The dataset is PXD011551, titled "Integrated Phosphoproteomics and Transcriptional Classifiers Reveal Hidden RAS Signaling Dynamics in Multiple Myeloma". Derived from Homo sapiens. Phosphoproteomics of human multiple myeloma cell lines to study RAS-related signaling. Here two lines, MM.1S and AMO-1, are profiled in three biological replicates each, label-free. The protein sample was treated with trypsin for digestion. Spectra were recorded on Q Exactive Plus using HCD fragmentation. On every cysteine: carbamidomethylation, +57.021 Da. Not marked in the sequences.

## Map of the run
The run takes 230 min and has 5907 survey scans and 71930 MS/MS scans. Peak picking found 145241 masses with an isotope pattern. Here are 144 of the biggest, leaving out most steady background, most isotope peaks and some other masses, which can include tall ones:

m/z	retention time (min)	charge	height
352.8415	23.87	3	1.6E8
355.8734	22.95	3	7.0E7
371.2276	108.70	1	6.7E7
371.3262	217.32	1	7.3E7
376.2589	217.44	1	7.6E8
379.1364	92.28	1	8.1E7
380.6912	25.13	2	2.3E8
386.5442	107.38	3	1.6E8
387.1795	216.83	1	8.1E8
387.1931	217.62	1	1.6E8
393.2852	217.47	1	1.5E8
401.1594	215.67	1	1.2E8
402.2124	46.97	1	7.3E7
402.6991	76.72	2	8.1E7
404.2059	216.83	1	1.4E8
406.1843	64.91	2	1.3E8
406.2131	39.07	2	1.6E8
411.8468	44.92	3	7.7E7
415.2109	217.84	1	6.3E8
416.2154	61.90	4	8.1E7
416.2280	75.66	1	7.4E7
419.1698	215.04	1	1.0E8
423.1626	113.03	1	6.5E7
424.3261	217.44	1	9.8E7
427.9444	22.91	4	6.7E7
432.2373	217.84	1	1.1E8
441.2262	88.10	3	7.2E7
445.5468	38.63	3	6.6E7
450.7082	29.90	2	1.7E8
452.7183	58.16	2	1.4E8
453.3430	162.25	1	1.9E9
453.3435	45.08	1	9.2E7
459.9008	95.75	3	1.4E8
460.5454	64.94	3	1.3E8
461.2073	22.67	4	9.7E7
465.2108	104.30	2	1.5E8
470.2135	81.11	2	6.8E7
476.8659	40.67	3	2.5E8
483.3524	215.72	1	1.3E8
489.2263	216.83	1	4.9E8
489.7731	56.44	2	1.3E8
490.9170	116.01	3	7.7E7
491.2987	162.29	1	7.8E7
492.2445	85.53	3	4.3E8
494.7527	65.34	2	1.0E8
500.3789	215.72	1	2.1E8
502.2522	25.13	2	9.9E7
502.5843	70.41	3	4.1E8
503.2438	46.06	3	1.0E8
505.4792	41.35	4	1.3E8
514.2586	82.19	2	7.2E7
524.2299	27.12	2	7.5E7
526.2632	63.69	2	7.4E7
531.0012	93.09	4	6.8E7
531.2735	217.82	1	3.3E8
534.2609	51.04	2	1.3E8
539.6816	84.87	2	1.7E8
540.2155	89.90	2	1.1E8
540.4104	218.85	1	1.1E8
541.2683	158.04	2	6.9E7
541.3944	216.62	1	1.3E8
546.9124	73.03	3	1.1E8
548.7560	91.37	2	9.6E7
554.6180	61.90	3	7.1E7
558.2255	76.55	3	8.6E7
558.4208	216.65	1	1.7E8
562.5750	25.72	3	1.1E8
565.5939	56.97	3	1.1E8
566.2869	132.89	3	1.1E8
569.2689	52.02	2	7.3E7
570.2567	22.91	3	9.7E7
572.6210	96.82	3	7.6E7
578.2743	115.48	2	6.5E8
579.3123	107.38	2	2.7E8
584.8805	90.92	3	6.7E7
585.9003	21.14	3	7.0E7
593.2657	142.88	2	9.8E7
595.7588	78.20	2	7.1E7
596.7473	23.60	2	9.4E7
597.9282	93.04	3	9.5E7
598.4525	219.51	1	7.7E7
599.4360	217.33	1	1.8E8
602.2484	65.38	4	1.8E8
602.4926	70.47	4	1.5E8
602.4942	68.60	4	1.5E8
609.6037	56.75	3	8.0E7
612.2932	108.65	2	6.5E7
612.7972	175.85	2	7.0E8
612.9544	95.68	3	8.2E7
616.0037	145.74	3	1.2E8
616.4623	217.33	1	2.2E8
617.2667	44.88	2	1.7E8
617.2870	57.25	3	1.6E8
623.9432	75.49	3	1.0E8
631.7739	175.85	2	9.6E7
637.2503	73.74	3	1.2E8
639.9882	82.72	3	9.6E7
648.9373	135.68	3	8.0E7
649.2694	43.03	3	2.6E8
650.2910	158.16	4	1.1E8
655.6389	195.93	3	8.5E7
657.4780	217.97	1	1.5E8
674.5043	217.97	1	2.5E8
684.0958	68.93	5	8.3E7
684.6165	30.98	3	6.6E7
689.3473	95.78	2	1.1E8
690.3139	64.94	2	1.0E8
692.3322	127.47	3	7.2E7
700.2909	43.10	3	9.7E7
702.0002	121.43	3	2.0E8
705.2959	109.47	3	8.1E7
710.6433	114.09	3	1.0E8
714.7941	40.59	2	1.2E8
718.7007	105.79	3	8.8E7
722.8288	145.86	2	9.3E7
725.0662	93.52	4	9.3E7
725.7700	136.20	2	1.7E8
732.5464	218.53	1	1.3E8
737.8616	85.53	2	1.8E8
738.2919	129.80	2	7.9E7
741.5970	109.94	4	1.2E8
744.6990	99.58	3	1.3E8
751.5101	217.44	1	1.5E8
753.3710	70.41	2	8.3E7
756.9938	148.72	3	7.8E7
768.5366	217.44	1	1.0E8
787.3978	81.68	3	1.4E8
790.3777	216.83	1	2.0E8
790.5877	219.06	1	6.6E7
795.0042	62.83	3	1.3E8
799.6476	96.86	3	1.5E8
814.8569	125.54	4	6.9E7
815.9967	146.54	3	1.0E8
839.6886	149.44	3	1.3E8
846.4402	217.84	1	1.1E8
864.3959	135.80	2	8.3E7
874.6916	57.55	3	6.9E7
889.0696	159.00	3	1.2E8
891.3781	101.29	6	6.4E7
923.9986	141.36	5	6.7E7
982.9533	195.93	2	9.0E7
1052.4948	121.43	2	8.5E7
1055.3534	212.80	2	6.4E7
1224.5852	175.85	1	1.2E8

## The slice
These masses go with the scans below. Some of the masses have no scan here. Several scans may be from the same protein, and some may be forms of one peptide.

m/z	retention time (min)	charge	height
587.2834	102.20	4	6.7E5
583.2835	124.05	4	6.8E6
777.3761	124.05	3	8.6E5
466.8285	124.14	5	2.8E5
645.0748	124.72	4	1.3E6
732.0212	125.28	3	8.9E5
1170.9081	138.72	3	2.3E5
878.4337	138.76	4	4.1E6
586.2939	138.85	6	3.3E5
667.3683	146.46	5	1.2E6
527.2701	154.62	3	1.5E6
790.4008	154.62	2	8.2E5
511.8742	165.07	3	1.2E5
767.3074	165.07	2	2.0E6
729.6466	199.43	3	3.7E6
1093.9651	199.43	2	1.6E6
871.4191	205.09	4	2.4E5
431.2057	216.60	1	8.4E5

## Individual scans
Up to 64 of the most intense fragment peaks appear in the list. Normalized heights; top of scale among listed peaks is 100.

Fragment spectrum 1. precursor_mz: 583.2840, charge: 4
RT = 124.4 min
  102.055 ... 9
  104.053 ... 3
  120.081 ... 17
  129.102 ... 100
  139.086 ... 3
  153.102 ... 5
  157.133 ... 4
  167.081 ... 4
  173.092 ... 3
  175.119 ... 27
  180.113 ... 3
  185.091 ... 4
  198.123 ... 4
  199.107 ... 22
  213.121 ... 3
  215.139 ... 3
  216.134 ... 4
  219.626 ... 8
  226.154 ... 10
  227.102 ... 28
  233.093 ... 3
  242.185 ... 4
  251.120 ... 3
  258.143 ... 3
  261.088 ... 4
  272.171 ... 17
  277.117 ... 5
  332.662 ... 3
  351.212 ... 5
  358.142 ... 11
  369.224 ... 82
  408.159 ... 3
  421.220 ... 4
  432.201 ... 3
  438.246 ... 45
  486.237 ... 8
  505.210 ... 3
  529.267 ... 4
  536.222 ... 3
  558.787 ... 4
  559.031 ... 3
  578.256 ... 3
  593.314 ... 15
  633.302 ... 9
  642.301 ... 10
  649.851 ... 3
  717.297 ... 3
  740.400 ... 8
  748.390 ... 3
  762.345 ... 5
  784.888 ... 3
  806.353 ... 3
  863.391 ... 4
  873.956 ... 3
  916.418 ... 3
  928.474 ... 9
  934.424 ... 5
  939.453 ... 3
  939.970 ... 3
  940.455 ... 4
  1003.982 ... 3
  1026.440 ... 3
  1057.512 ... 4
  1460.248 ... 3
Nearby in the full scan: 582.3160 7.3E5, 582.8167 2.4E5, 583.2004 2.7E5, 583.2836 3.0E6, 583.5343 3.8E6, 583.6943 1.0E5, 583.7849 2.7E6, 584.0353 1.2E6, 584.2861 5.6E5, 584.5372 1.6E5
Explained peaks:
102.055 → imm E
104.053 → imm M
120.081 → imm F
173.092 → internal TA
175.119 → y1
198.123 → internal SK-H2O
199.107 → internal PE-CO
216.134 → internal SK
219.626 → y4-H3PO4 2+
226.154 → b2
227.102 → internal PE
233.093 → internal EM-CO
242.185 → internal IK
251.120 → y6 3+
258.143 → internal KE
261.088 → internal EM
272.171 → y2
277.117 → internal FE
332.662 → y5 2+
351.212 → y3-H2O
358.142 → internal PEM
369.224 → y3
408.159 → internal EMF
432.201 → b7 2+
438.246 → y4-H3PO4
486.237 → b4
505.210 → internal PEMF
529.267 → y10-H3PO4 2+
536.222 → y4
558.787 → p-H3PO4 4+
578.256 → y10 2+
593.314 → y11-H3PO4 2+
633.302 → b5
642.301 → y11 2+
649.851 → y12-H3PO4 2+
740.400 → y7-H3PO4
762.345 → b6
784.888 → y14 2+
863.391 → b7
873.956 → y16-H3PO4 2+
916.418 → b8-H2O
928.474 → y9-H3PO4
934.424 → b8
1003.982 → y18-H3PO4 2+
1057.512 → y10-H3PO4
Proposed sequence: KPEMFETAIKESTSSKS(+79.97)PPR - 0.99
Source protein: General transcription factor II-I (GTF2I, P78347)

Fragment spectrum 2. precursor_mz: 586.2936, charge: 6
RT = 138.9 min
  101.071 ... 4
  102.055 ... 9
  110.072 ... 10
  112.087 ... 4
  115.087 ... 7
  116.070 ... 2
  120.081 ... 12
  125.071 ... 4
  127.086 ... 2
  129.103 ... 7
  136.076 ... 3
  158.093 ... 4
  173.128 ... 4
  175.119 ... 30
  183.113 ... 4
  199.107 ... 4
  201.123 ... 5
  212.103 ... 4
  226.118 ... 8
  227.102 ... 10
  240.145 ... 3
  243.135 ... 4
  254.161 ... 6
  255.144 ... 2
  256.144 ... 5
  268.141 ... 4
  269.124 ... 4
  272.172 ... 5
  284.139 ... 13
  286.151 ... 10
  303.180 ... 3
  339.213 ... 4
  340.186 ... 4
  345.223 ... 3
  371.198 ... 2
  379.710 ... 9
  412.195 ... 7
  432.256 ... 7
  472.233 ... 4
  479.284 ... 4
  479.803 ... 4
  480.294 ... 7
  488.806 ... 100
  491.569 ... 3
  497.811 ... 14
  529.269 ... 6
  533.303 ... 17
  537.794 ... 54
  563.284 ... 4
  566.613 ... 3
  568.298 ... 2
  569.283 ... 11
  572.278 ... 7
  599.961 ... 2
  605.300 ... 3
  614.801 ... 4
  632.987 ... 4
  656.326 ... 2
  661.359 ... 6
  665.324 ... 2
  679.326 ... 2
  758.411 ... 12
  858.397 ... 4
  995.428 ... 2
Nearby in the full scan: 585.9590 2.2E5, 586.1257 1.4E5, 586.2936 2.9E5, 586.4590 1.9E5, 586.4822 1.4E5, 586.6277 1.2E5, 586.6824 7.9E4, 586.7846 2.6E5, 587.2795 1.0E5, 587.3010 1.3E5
Explained peaks:
101.071 → imm Q
102.055 → imm E
112.087 → imm R-NH3
158.093 → y1-NH3
175.119 → y1
240.145 → b4-H3PO4 2+
254.161 → b2
269.124 → internal GPN
340.186 → internal PEI
345.223 → y3
371.198 → y7-NH3 2+
379.710 → y7 2+
432.256 → y4
479.284 → b4-H3PO4
491.569 → b13 3+
529.269 → b14 3+
533.303 → y5
568.298 → internal PEIEV
572.278 → b15 3+
605.300 → b16 3+
614.801 → b11-H2O 2+
656.326 → y12 2+
661.359 → y6
758.411 → y7
Proposed sequence: RPRS(+79.97)PGSNSKVPEIEVTVEGPNNNNPQTSAVR with an M+2 precursor - 0.65; alternatively RPRSPGSNS(+79.97)KVPEIEVTVEGPNNNNPQTSAVR with an M+2 precursor - 0.05; alternatively RPRSPGSNSKVPEIEVT(+79.97)VEGPNNNNPQTSAVR with an M+2 precursor - 0.05; alternatively RPRS(+79.97)PGSN(+0.98)SKVPEIEVTVEGPNNNNPQTSAVR with an M+1 precursor - 0.05
Source protein: General transcription factor II-I (GTF2I, P78347), if the peptide is right

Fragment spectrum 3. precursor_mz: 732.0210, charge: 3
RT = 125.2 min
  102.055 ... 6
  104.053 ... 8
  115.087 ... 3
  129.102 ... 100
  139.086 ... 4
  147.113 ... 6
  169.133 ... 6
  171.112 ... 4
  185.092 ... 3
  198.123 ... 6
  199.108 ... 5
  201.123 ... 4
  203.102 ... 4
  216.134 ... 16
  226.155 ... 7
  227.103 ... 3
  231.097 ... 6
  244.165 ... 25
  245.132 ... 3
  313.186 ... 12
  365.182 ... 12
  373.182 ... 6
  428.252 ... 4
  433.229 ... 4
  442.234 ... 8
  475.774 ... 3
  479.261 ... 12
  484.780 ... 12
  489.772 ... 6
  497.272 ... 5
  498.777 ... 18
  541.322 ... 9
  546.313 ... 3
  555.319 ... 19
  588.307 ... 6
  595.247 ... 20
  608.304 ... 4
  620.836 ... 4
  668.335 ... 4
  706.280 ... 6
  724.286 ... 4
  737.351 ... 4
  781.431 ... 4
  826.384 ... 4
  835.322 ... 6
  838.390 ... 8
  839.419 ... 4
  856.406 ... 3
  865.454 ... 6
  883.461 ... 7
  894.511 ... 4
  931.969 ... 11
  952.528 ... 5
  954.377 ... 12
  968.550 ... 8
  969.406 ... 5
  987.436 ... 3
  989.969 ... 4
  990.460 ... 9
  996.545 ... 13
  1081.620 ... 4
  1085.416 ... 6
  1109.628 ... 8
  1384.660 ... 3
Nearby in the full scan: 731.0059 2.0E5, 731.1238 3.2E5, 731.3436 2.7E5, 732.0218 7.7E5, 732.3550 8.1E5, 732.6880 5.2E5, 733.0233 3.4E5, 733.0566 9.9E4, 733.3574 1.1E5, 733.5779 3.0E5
Explained peaks:
102.055 → imm E
104.053 → imm M
129.102 → y1-H2O
147.113 → y1
185.092 → internal PS
198.123 → b2-H2O
199.108 → b2-NH3
203.102 → internal TE-CO
216.134 → b2
226.155 → y2-H2O
227.103 → internal EP
231.097 → internal TE
244.165 → y2
245.132 → internal LM
313.186 → y3-H3PO4
373.182 → internal SER
433.229 → b8-H2O 2+
442.234 → b8 2+
489.772 → b9-H2O 2+
497.272 → y5-H3PO4
498.777 → b9 2+
546.313 → b10-H2O 2+
555.319 → b10 2+
588.307 → b5
595.247 → y5
620.836 → b11 2+
668.335 → b6-NH3
706.280 → y6-H2O
724.286 → y6
835.322 → y7-H2O
856.406 → y8-H3PO4
865.454 → b8-H2O
883.461 → b8
954.377 → y8
968.550 → a9
987.436 → y9-H3PO4
989.969 → y17 2+
996.545 → b9
1085.416 → y9
1109.628 → b10
Proposed sequence: SKSERPPTILMTEEPSS(+79.97)PK - 0.95; alternatively SKSERPPTILMTEEPS(+79.97)SPK - 0.05
Localization is not certain.
Source protein: F-actin-uncapping protein LRRC16A (CARMIL1, Q5VZK9)

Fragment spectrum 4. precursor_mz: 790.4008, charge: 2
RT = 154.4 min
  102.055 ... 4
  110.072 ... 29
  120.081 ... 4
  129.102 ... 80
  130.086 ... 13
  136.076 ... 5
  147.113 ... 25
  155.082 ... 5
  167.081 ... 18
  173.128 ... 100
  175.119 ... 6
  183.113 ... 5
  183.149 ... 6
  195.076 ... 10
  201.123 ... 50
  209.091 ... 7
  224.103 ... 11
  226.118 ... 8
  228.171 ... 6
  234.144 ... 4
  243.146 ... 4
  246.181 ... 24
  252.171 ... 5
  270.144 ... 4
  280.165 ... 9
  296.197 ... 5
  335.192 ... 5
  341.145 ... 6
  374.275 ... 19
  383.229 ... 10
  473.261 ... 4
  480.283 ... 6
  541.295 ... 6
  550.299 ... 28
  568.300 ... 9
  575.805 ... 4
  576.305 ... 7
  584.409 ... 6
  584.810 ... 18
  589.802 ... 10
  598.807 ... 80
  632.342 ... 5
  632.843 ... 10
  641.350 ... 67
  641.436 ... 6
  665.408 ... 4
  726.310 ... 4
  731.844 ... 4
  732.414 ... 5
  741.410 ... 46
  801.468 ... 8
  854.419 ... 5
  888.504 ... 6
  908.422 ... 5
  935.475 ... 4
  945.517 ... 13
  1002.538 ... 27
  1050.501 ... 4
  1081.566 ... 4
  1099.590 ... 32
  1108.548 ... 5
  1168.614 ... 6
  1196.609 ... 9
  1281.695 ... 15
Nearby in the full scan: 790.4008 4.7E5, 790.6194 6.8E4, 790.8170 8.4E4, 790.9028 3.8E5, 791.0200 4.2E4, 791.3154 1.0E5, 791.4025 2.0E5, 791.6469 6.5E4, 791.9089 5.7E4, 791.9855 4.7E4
Explained peaks:
129.102 → y1-H2O
130.086 → y1-NH3
147.113 → y1
155.082 → internal PG
173.128 → a2
183.113 → b2-H2O
201.123 → b2
228.171 → y2-H2O
246.181 → y2
296.197 → b3-H2O
374.275 → y3
383.229 → b4-H3PO4
473.261 → y9 2+
480.283 → b5-H3PO4
541.295 → y11-H2O 2+
550.299 → y11 2+
584.409 → y5
584.810 → y12-H3PO4 2+
641.350 → y13-H3PO4 2+
641.436 → y6
741.410 → p-H3PO4 2+
801.468 → y7
888.504 → y8
945.517 → y9
1002.538 → y10
1099.590 → y11
1108.548 → b12-H3PO4
1168.614 → y12-H3PO4
1281.695 → y13-H3PO4
Proposed sequence: SILS(+79.97)PGGSCGPIKVK - 0.99
Source protein: General transcription factor II-I (GTF2I, P78347)

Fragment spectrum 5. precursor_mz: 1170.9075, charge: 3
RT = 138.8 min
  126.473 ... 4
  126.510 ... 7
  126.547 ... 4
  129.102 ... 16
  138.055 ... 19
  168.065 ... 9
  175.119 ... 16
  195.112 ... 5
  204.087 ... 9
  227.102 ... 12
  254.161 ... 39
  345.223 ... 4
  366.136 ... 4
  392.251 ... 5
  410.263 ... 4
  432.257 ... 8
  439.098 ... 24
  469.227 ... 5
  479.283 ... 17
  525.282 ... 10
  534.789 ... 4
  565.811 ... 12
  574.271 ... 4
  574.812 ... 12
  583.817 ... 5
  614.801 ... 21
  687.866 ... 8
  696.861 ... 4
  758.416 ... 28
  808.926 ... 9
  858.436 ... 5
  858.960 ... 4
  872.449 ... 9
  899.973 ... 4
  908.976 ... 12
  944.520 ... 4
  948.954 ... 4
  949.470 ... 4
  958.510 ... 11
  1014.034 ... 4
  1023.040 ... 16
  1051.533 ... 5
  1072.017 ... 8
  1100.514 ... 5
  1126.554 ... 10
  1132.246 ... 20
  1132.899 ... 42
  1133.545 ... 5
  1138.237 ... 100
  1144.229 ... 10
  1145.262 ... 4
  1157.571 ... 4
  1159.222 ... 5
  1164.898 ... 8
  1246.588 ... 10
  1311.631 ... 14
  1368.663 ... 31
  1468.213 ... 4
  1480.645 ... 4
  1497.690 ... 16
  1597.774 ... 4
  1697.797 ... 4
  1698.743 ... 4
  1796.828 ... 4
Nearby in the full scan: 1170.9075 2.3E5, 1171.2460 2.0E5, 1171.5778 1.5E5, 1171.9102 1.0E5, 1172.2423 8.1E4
Explained peaks:
175.119 → y1
227.102 → internal PE
254.161 → b2
345.223 → y3
392.251 → b3-H2O
410.263 → b3
432.257 → y4
469.227 → internal PEIE
479.283 → b4-H3PO4
525.282 → b10-H3PO4 2+
574.271 → b10 2+
574.812 → b11-H3PO4 2+
614.801 → b11-H2O 2+
687.866 → b13-H3PO4 2+
758.416 → y7
808.926 → b15-H3PO4 2+
872.449 → y8
908.976 → b17-H3PO4 2+
948.954 → b17-H2O 2+
949.470 → b17-NH3 2+
958.510 → b18-H3PO4 2+
1023.040 → b19-H3PO4 2+
1051.533 → b20-H3PO4 2+
1072.017 → b19 2+
1138.237 → p-H3PO4 3+
1164.898 → p-H2O 3+
1246.588 → b11
1311.631 → y12
1368.663 → y13
1497.690 → y14
1697.797 → y16
Proposed sequence: RPRS(+79.97)PGSNSKVPEIEVTVEGPNNNNPQTSAVR - 0.90
Source protein: General transcription factor II-I (GTF2I, P78347)

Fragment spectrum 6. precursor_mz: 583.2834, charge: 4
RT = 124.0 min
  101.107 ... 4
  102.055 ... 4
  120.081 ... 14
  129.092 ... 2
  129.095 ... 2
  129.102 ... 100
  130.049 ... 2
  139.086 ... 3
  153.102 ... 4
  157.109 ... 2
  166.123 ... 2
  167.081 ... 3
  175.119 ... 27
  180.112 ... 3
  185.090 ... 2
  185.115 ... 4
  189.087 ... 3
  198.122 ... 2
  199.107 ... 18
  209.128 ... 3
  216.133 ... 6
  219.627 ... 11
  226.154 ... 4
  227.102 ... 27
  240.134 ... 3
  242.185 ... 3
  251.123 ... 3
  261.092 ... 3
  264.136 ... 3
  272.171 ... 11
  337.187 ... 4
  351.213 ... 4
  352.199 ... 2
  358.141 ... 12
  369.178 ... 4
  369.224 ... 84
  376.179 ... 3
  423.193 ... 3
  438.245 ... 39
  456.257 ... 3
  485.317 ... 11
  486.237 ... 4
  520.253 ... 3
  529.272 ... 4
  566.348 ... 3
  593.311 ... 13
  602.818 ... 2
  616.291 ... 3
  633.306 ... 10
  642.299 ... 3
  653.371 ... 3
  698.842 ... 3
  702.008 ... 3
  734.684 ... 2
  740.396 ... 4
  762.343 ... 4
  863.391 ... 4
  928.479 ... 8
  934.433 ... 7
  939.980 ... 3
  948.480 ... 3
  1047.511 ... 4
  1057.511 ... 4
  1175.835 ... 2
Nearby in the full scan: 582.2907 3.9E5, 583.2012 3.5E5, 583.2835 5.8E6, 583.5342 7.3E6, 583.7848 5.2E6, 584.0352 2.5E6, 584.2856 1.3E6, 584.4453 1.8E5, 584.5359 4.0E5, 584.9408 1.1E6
Same precursor as scan 1 and at about the same time. The peaks in common include that scan's b6, b7, b8, y1, y2, y3, y6 3+ and y11 2+.
Explained peaks:
101.107 → a1
102.055 → imm E
120.081 → imm F
157.109 → y1-H2O
175.119 → y1
185.115 → y3 2+
189.087 → internal ST
198.122 → internal SK-H2O
199.107 → internal PE-CO
209.128 → b2-NH3
216.133 → internal SK
219.627 → y4-H3PO4 2+
226.154 → b2
227.102 → internal PE
242.185 → internal IK
251.123 → y6 3+
272.171 → y2
337.187 → b3-H2O
351.213 → y3-H2O
352.199 → y3-NH3
358.141 → internal PEM
369.224 → y3
376.179 → y6 2+
423.193 → b7-H2O 2+
438.245 → y4-H3PO4
486.237 → b4
529.272 → y10-H3PO4 2+
566.348 → y5-H3PO4
593.311 → y11-H3PO4 2+
633.306 → b5
642.299 → y11 2+
653.371 → y6-H3PO4
698.842 → y12 2+
734.684 → y19 3+
740.396 → y7-H3PO4
762.343 → b6
863.391 → b7
928.479 → y9-H3PO4
934.433 → b8
1047.511 → b9
1057.511 → y10-H3PO4
Proposed sequence: KPEMFETAIKESTSSKS(+79.97)PPR - 0.95
Source protein: General transcription factor II-I (GTF2I, P78347)

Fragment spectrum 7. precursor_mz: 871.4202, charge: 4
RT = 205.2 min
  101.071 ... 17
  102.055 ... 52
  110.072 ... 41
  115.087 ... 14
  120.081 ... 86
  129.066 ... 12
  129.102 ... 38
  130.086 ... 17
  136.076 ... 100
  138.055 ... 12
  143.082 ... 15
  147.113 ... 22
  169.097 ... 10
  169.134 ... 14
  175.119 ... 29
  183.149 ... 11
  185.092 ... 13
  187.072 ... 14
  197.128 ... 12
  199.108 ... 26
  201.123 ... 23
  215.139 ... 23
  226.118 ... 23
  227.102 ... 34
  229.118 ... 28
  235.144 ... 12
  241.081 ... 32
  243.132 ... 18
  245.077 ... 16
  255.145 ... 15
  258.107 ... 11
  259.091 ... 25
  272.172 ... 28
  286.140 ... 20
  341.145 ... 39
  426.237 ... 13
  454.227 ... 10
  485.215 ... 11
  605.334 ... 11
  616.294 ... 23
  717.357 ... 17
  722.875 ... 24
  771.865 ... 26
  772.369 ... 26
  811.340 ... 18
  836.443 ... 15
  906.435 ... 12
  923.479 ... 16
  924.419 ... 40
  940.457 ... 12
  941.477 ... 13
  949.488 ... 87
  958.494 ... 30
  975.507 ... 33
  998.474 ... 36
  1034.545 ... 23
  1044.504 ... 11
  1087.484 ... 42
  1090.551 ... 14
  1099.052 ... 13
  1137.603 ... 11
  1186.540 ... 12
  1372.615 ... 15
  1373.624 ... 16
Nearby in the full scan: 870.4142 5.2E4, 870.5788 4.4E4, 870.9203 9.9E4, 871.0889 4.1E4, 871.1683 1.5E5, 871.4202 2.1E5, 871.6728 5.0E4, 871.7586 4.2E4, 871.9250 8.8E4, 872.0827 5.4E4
Explained peaks:
102.055 → imm E
110.072 → imm H
120.081 → imm F
136.076 → imm Y
175.119 → y1
185.092 → internal PS
187.072 → internal EG
199.108 → internal PE-CO
201.123 → internal DL-CO
227.102 → internal PE
229.118 → internal DL
255.145 → y2-NH3
272.172 → y2
286.140 → internal VEG
341.145 → internal PEN
454.227 → internal LPEN
485.215 → b4
605.334 → y5
722.875 → y12-H3PO4 2+
771.865 → y12 2+
772.369 → y12 2+ isotope
811.340 → b7
836.443 → y14-H3PO4 2+
924.419 → b8
949.488 → y16-H3PO4 2+
975.507 → y8
998.474 → y16 2+
1034.545 → y18-H3PO4 2+
1087.484 → b9
1099.052 → y19-H3PO4 2+
1186.540 → b10
1372.615 → b12
1373.624 → b12 isotope
Proposed sequence: FEAHPNDLYVEGLPENIPFRS(+79.97)PSWYGIPR with an M+2 precursor - 0.95
Source protein: General transcription factor II-I (GTF2I, P78347)

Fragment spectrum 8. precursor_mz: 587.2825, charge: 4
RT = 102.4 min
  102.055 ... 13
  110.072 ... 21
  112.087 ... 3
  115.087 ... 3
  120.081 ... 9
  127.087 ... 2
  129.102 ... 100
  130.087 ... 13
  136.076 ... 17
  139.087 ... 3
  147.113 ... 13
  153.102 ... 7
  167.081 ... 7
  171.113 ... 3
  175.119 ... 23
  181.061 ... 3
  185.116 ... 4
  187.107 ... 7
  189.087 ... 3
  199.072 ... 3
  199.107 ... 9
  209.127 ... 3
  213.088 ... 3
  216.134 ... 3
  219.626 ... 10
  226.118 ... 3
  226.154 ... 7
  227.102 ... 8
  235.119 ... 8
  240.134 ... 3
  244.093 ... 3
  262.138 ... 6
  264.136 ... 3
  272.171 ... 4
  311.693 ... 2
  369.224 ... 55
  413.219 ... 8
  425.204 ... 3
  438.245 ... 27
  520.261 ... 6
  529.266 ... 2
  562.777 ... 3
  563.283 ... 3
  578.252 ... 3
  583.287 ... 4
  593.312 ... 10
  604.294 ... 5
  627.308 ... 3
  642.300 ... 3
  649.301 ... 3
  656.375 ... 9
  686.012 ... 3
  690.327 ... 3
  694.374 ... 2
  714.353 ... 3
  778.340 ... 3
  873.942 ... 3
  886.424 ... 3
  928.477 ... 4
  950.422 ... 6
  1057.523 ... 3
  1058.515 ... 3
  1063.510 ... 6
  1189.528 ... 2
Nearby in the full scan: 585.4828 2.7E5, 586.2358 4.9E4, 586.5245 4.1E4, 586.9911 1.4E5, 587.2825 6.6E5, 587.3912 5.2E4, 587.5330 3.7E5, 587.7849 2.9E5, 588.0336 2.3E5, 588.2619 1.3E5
Relative to scan 1, this peptide measures about 15.99 Da heavier. Recurring here: scan 1's b2, y1, y2, y3, y10 2+ and y11 2+. Moved by the same mass: that scan's b5 to 649.301, b6 to 778.340, b8 to 950.422.
Explained peaks:
102.055 → imm E
112.087 → imm R-NH3
120.081 → imm F
175.119 → y1
185.116 → y3 2+
209.127 → b2-NH3
219.626 → y4-H3PO4 2+
226.154 → b2
272.171 → y2
369.224 → y3
438.245 → y4-H3PO4
529.266 → y10-H3PO4 2+
562.777 → p-H3PO4 4+
578.252 → y10 2+
593.312 → y11-H3PO4 2+
604.294 → b16 3+
642.300 → y11 2+
649.301 → b5
690.327 → y12-NH3 2+
778.340 → b6
873.942 → y16-H3PO4 2+
886.424 → b8-CH4SO
928.477 → y9-H3PO4
950.422 → b8
1057.523 → y10-H3PO4
1063.510 → b9
Proposed sequence: KPEM(+15.99)FETAIKESTSSKS(+79.97)PPR - 0.98
Source protein: General transcription factor II-I (GTF2I, P78347)

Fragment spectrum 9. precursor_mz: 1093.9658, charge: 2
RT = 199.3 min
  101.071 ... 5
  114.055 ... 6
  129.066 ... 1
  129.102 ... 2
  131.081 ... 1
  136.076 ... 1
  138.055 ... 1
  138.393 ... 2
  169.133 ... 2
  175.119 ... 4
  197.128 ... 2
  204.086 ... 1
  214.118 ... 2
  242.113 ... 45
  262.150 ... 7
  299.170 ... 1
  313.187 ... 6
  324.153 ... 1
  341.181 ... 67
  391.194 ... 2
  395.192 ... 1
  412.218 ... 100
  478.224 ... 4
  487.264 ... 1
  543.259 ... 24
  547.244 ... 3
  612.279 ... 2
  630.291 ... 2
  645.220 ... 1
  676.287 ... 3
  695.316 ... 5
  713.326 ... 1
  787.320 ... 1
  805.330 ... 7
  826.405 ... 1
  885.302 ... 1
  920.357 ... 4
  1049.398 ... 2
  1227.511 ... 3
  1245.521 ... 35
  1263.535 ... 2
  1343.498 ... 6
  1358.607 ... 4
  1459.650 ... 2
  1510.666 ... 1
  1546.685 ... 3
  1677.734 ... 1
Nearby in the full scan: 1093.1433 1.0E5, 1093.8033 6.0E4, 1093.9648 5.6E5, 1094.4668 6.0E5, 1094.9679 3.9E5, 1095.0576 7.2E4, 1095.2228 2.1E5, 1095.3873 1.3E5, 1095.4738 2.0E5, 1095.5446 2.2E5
Explained peaks:
101.071 → imm Q
114.055 → b1
169.133 → internal PV-CO
175.119 → y1
197.128 → internal PV
214.118 → a2
242.113 → b2
262.150 → y2
299.170 → internal QVA
313.187 → a3
324.153 → b3-NH3
341.181 → b3
391.194 → y3
395.192 → b4-NH3
412.218 → b4
478.224 → y4
543.259 → b5
547.244 → y5-H3PO4
612.279 → b6-H2O
630.291 → b6
645.220 → y5
676.287 → y6-H3PO4
713.326 → b7-H2O
805.330 → y7-H3PO4
826.405 → b8-H2O
885.302 → y7-H2O
920.357 → y8-H3PO4
1049.398 → y9-H3PO4
1245.521 → y11-H3PO4
1343.498 → y11
1358.607 → y12-H3PO4
1459.650 → y13-H3PO4
1546.685 → y14-H3PO4
1677.734 → y15-H3PO4
Proposed sequence: (+42.01)-AQVAMSTLPVEDEES(+79.97)SESR - 0.95
Source protein: General transcription factor II-I (GTF2I, P78347)

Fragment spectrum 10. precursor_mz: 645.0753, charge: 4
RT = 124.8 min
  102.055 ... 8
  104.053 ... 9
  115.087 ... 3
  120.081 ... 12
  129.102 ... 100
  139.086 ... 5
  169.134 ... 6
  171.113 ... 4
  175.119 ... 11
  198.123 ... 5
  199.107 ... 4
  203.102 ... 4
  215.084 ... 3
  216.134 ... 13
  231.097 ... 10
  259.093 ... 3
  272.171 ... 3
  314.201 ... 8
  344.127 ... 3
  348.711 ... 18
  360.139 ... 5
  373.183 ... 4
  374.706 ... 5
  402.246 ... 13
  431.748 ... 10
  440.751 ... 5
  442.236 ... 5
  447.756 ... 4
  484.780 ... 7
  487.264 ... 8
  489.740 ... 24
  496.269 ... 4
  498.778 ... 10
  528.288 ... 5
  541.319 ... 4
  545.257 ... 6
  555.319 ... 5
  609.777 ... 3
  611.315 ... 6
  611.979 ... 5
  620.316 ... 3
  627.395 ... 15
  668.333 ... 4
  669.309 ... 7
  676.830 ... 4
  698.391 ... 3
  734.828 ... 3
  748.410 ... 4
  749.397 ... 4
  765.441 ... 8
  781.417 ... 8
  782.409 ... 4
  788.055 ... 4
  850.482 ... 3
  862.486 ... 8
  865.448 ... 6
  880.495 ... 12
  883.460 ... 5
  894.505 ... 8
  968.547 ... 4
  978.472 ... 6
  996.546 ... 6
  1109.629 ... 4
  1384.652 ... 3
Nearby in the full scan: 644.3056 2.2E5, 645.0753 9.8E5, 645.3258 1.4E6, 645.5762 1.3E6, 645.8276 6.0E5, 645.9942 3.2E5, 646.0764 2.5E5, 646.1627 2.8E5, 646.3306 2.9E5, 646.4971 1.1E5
Compared with scan 3, this peptide measures about 383.23 Da heavier. Shared peaks include that scan's b2, b8, b8 2+, b9, b9 2+, b10 and b10 2+. Moved by the same mass: scan 3's y2 to 627.395 (y6 here), y5 to 978.472 (y9 here).
Explained peaks:
102.055 → imm E
104.053 → imm M
171.113 → internal AV
175.119 → y1
198.123 → b2-H2O
199.107 → b2-NH3
203.102 → internal TE-CO
216.134 → b2
231.097 → internal TE
259.093 → internal EE
314.201 → y6 2+
348.711 → y7-H3PO4 2+
360.139 → internal TEE
373.183 → internal SER
402.246 → y4
440.751 → y9-H3PO4 2+
442.236 → b8 2+
489.740 → y9 2+
498.778 → b9 2+
545.257 → y10-H2O 2+
555.319 → b10 2+
609.777 → y11-H2O 2+
620.316 → y12-H3PO4 2+
627.395 → y6
668.333 → b6-NH3
669.309 → y12 2+
734.828 → y13 2+
782.409 → b7
788.055 → y21 3+
865.448 → b8-H2O
880.495 → y9-H3PO4
883.460 → b8
968.547 → a9
978.472 → y9
996.546 → b9
1109.629 → b10
Proposed sequence: SKSERPPTILMTEEPSS(+79.97)PKGAVR - 0.95
Source protein: F-actin-uncapping protein LRRC16A (CARMIL1, Q5VZK9)

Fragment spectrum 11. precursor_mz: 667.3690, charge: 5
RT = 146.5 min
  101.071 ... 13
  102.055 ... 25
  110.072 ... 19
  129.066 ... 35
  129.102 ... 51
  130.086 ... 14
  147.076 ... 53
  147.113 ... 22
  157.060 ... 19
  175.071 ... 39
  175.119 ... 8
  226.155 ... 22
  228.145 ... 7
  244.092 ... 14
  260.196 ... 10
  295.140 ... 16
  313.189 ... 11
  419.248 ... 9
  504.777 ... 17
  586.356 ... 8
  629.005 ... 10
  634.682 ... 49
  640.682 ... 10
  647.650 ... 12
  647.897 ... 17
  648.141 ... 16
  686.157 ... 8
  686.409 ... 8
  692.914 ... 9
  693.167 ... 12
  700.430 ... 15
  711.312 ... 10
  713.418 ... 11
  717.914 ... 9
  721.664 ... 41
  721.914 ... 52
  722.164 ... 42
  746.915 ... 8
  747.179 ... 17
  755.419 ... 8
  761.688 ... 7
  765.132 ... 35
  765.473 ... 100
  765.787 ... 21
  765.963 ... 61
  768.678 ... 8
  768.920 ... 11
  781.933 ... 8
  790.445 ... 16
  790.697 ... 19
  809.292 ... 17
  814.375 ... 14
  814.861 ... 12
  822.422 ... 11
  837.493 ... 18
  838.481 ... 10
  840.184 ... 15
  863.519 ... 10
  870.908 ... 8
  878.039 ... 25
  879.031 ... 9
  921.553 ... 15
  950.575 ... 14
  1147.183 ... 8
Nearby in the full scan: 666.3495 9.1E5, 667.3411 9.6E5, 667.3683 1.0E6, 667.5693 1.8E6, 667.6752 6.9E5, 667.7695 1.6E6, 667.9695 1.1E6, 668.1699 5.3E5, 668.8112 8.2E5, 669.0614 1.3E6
Explained peaks:
101.071 → imm Q
147.076 → a2
157.060 → b2-H2O
175.071 → b2
175.119 → y1
244.092 → b3-H2O
313.189 → y5 2+
765.132 → y21 3+
765.473 → y14 2+
840.184 → y23 3+
878.039 → y16 2+
921.553 → y17 2+
1147.183 → y21 2+
Proposed sequence: SSSSTPTS(+79.97)PKPLLQSPKPSLAARPVIPQKPR - 0.45; alternatively SSSST(+79.97)PTSPKPLLQSPKPSLAARPVIPQKPR - 0.20; alternatively SSS(+79.97)STPTSPKPLLQSPKPSLAARPVIPQKPR - 0.05; alternatively SSSSTPT(+79.97)SPKPLLQSPKPSLAARPVIPQKPR - 0.05
Localization is not certain.
Source protein: F-actin-uncapping protein LRRC16A (CARMIL1, Q5VZK9), if the peptide is right

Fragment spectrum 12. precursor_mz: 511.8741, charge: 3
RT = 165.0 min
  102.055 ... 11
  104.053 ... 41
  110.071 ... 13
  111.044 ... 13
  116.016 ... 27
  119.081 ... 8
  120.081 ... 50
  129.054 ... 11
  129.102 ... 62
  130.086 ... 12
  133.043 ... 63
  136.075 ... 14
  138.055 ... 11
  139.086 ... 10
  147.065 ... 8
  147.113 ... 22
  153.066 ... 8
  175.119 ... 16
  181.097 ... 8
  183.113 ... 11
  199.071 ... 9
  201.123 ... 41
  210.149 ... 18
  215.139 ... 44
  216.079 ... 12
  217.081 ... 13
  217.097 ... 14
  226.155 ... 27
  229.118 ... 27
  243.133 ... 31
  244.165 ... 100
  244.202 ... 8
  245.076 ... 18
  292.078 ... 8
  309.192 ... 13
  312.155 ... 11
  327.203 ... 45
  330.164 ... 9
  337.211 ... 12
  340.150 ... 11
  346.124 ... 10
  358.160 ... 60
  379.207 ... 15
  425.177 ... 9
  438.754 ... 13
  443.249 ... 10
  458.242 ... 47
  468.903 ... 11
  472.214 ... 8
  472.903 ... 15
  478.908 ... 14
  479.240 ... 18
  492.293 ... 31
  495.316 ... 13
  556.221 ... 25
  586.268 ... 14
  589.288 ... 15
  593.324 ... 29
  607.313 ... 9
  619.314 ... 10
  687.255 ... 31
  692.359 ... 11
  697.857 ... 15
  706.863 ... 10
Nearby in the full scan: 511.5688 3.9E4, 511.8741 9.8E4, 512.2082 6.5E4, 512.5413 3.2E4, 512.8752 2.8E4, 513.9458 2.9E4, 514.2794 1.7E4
Explained peaks:
102.055 → imm E
104.053 → imm M
129.102 → y1-H2O
130.086 → y1-NH3
133.043 → imm C(cam)
147.113 → y1
215.139 → a2
226.155 → y2-H2O
243.133 → b2
244.165 → y2
327.203 → y3-H3PO4
330.164 → a3
340.150 → b3-H2O
358.160 → b3
425.177 → y3
458.242 → y4-H3PO4
556.221 → y4
586.268 → b5
589.288 → y5-H3PO4
687.255 → y5
Proposed sequence: LEDLDTCMMT(+79.97)PK - 0.99
Source protein: F-actin-uncapping protein LRRC16A (CARMIL1, Q5VZK9)

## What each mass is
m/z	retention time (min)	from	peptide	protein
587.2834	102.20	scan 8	KPEM(+15.99)FETAIKESTSSKS(+79.97)PPR	GTF2I
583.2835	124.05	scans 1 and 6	KPEMFETAIKESTSSKS(+79.97)PPR	GTF2I
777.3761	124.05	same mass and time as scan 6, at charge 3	KPEMFETAIKESTSSKS(+79.97)PPR	GTF2I
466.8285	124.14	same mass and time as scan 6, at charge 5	KPEMFETAIKESTSSKS(+79.97)PPR	GTF2I
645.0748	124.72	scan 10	SKSERPPTILMTEEPSS(+79.97)PKGAVR	CARMIL1
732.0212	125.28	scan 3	SKSERPPTILMTEEPSS(+79.97)PK (site uncertain)	CARMIL1
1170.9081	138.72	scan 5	RPRS(+79.97)PGSNSKVPEIEVTVEGPNNNNPQTSAVR	GTF2I
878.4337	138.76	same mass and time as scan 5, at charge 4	RPRS(+79.97)PGSNSKVPEIEVTVEGPNNNNPQTSAVR	GTF2I
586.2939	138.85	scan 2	RPRS(+79.97)PGSNSKVPEIEVTVEGPNNNNPQTSAVR with an M+2 precursor (uncertain)	GTF2I, if the peptide is right
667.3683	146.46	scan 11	SSSSTPTS(+79.97)PKPLLQSPKPSLAARPVIPQKPR (only a guess)	CARMIL1, if the peptide is right
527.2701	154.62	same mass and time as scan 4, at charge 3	SILS(+79.97)PGGSCGPIKVK	GTF2I
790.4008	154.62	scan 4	SILS(+79.97)PGGSCGPIKVK	GTF2I
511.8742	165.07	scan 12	LEDLDTCMMT(+79.97)PK	CARMIL1
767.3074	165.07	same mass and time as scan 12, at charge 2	LEDLDTCMMT(+79.97)PK	CARMIL1
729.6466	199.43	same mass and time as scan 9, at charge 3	(+42.01)-AQVAMSTLPVEDEES(+79.97)SESR	GTF2I
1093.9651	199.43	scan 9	(+42.01)-AQVAMSTLPVEDEES(+79.97)SESR	GTF2I
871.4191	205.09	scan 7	FEAHPNDLYVEGLPENIPFRS(+79.97)PSWYGIPR with an M+2 precursor	GTF2I
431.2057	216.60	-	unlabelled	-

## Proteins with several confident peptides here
- Scans 1, 4, 5, 6, 7, 8 and 9: 5 peptides of General transcription factor II-I (GTF2I, P78347). These scans cover residues 2-20, 207-221, 495-523, 671-702 and 807-826 of its 998 residues. Scan 2 may belong here too.
- Scans 3, 10 and 12: 3 peptides of F-actin-uncapping protein LRRC16A (CARMIL1, Q5VZK9). These scans cover residues 907-918 and 1078-1100 of its 1371 residues. Scan 11 may belong here too.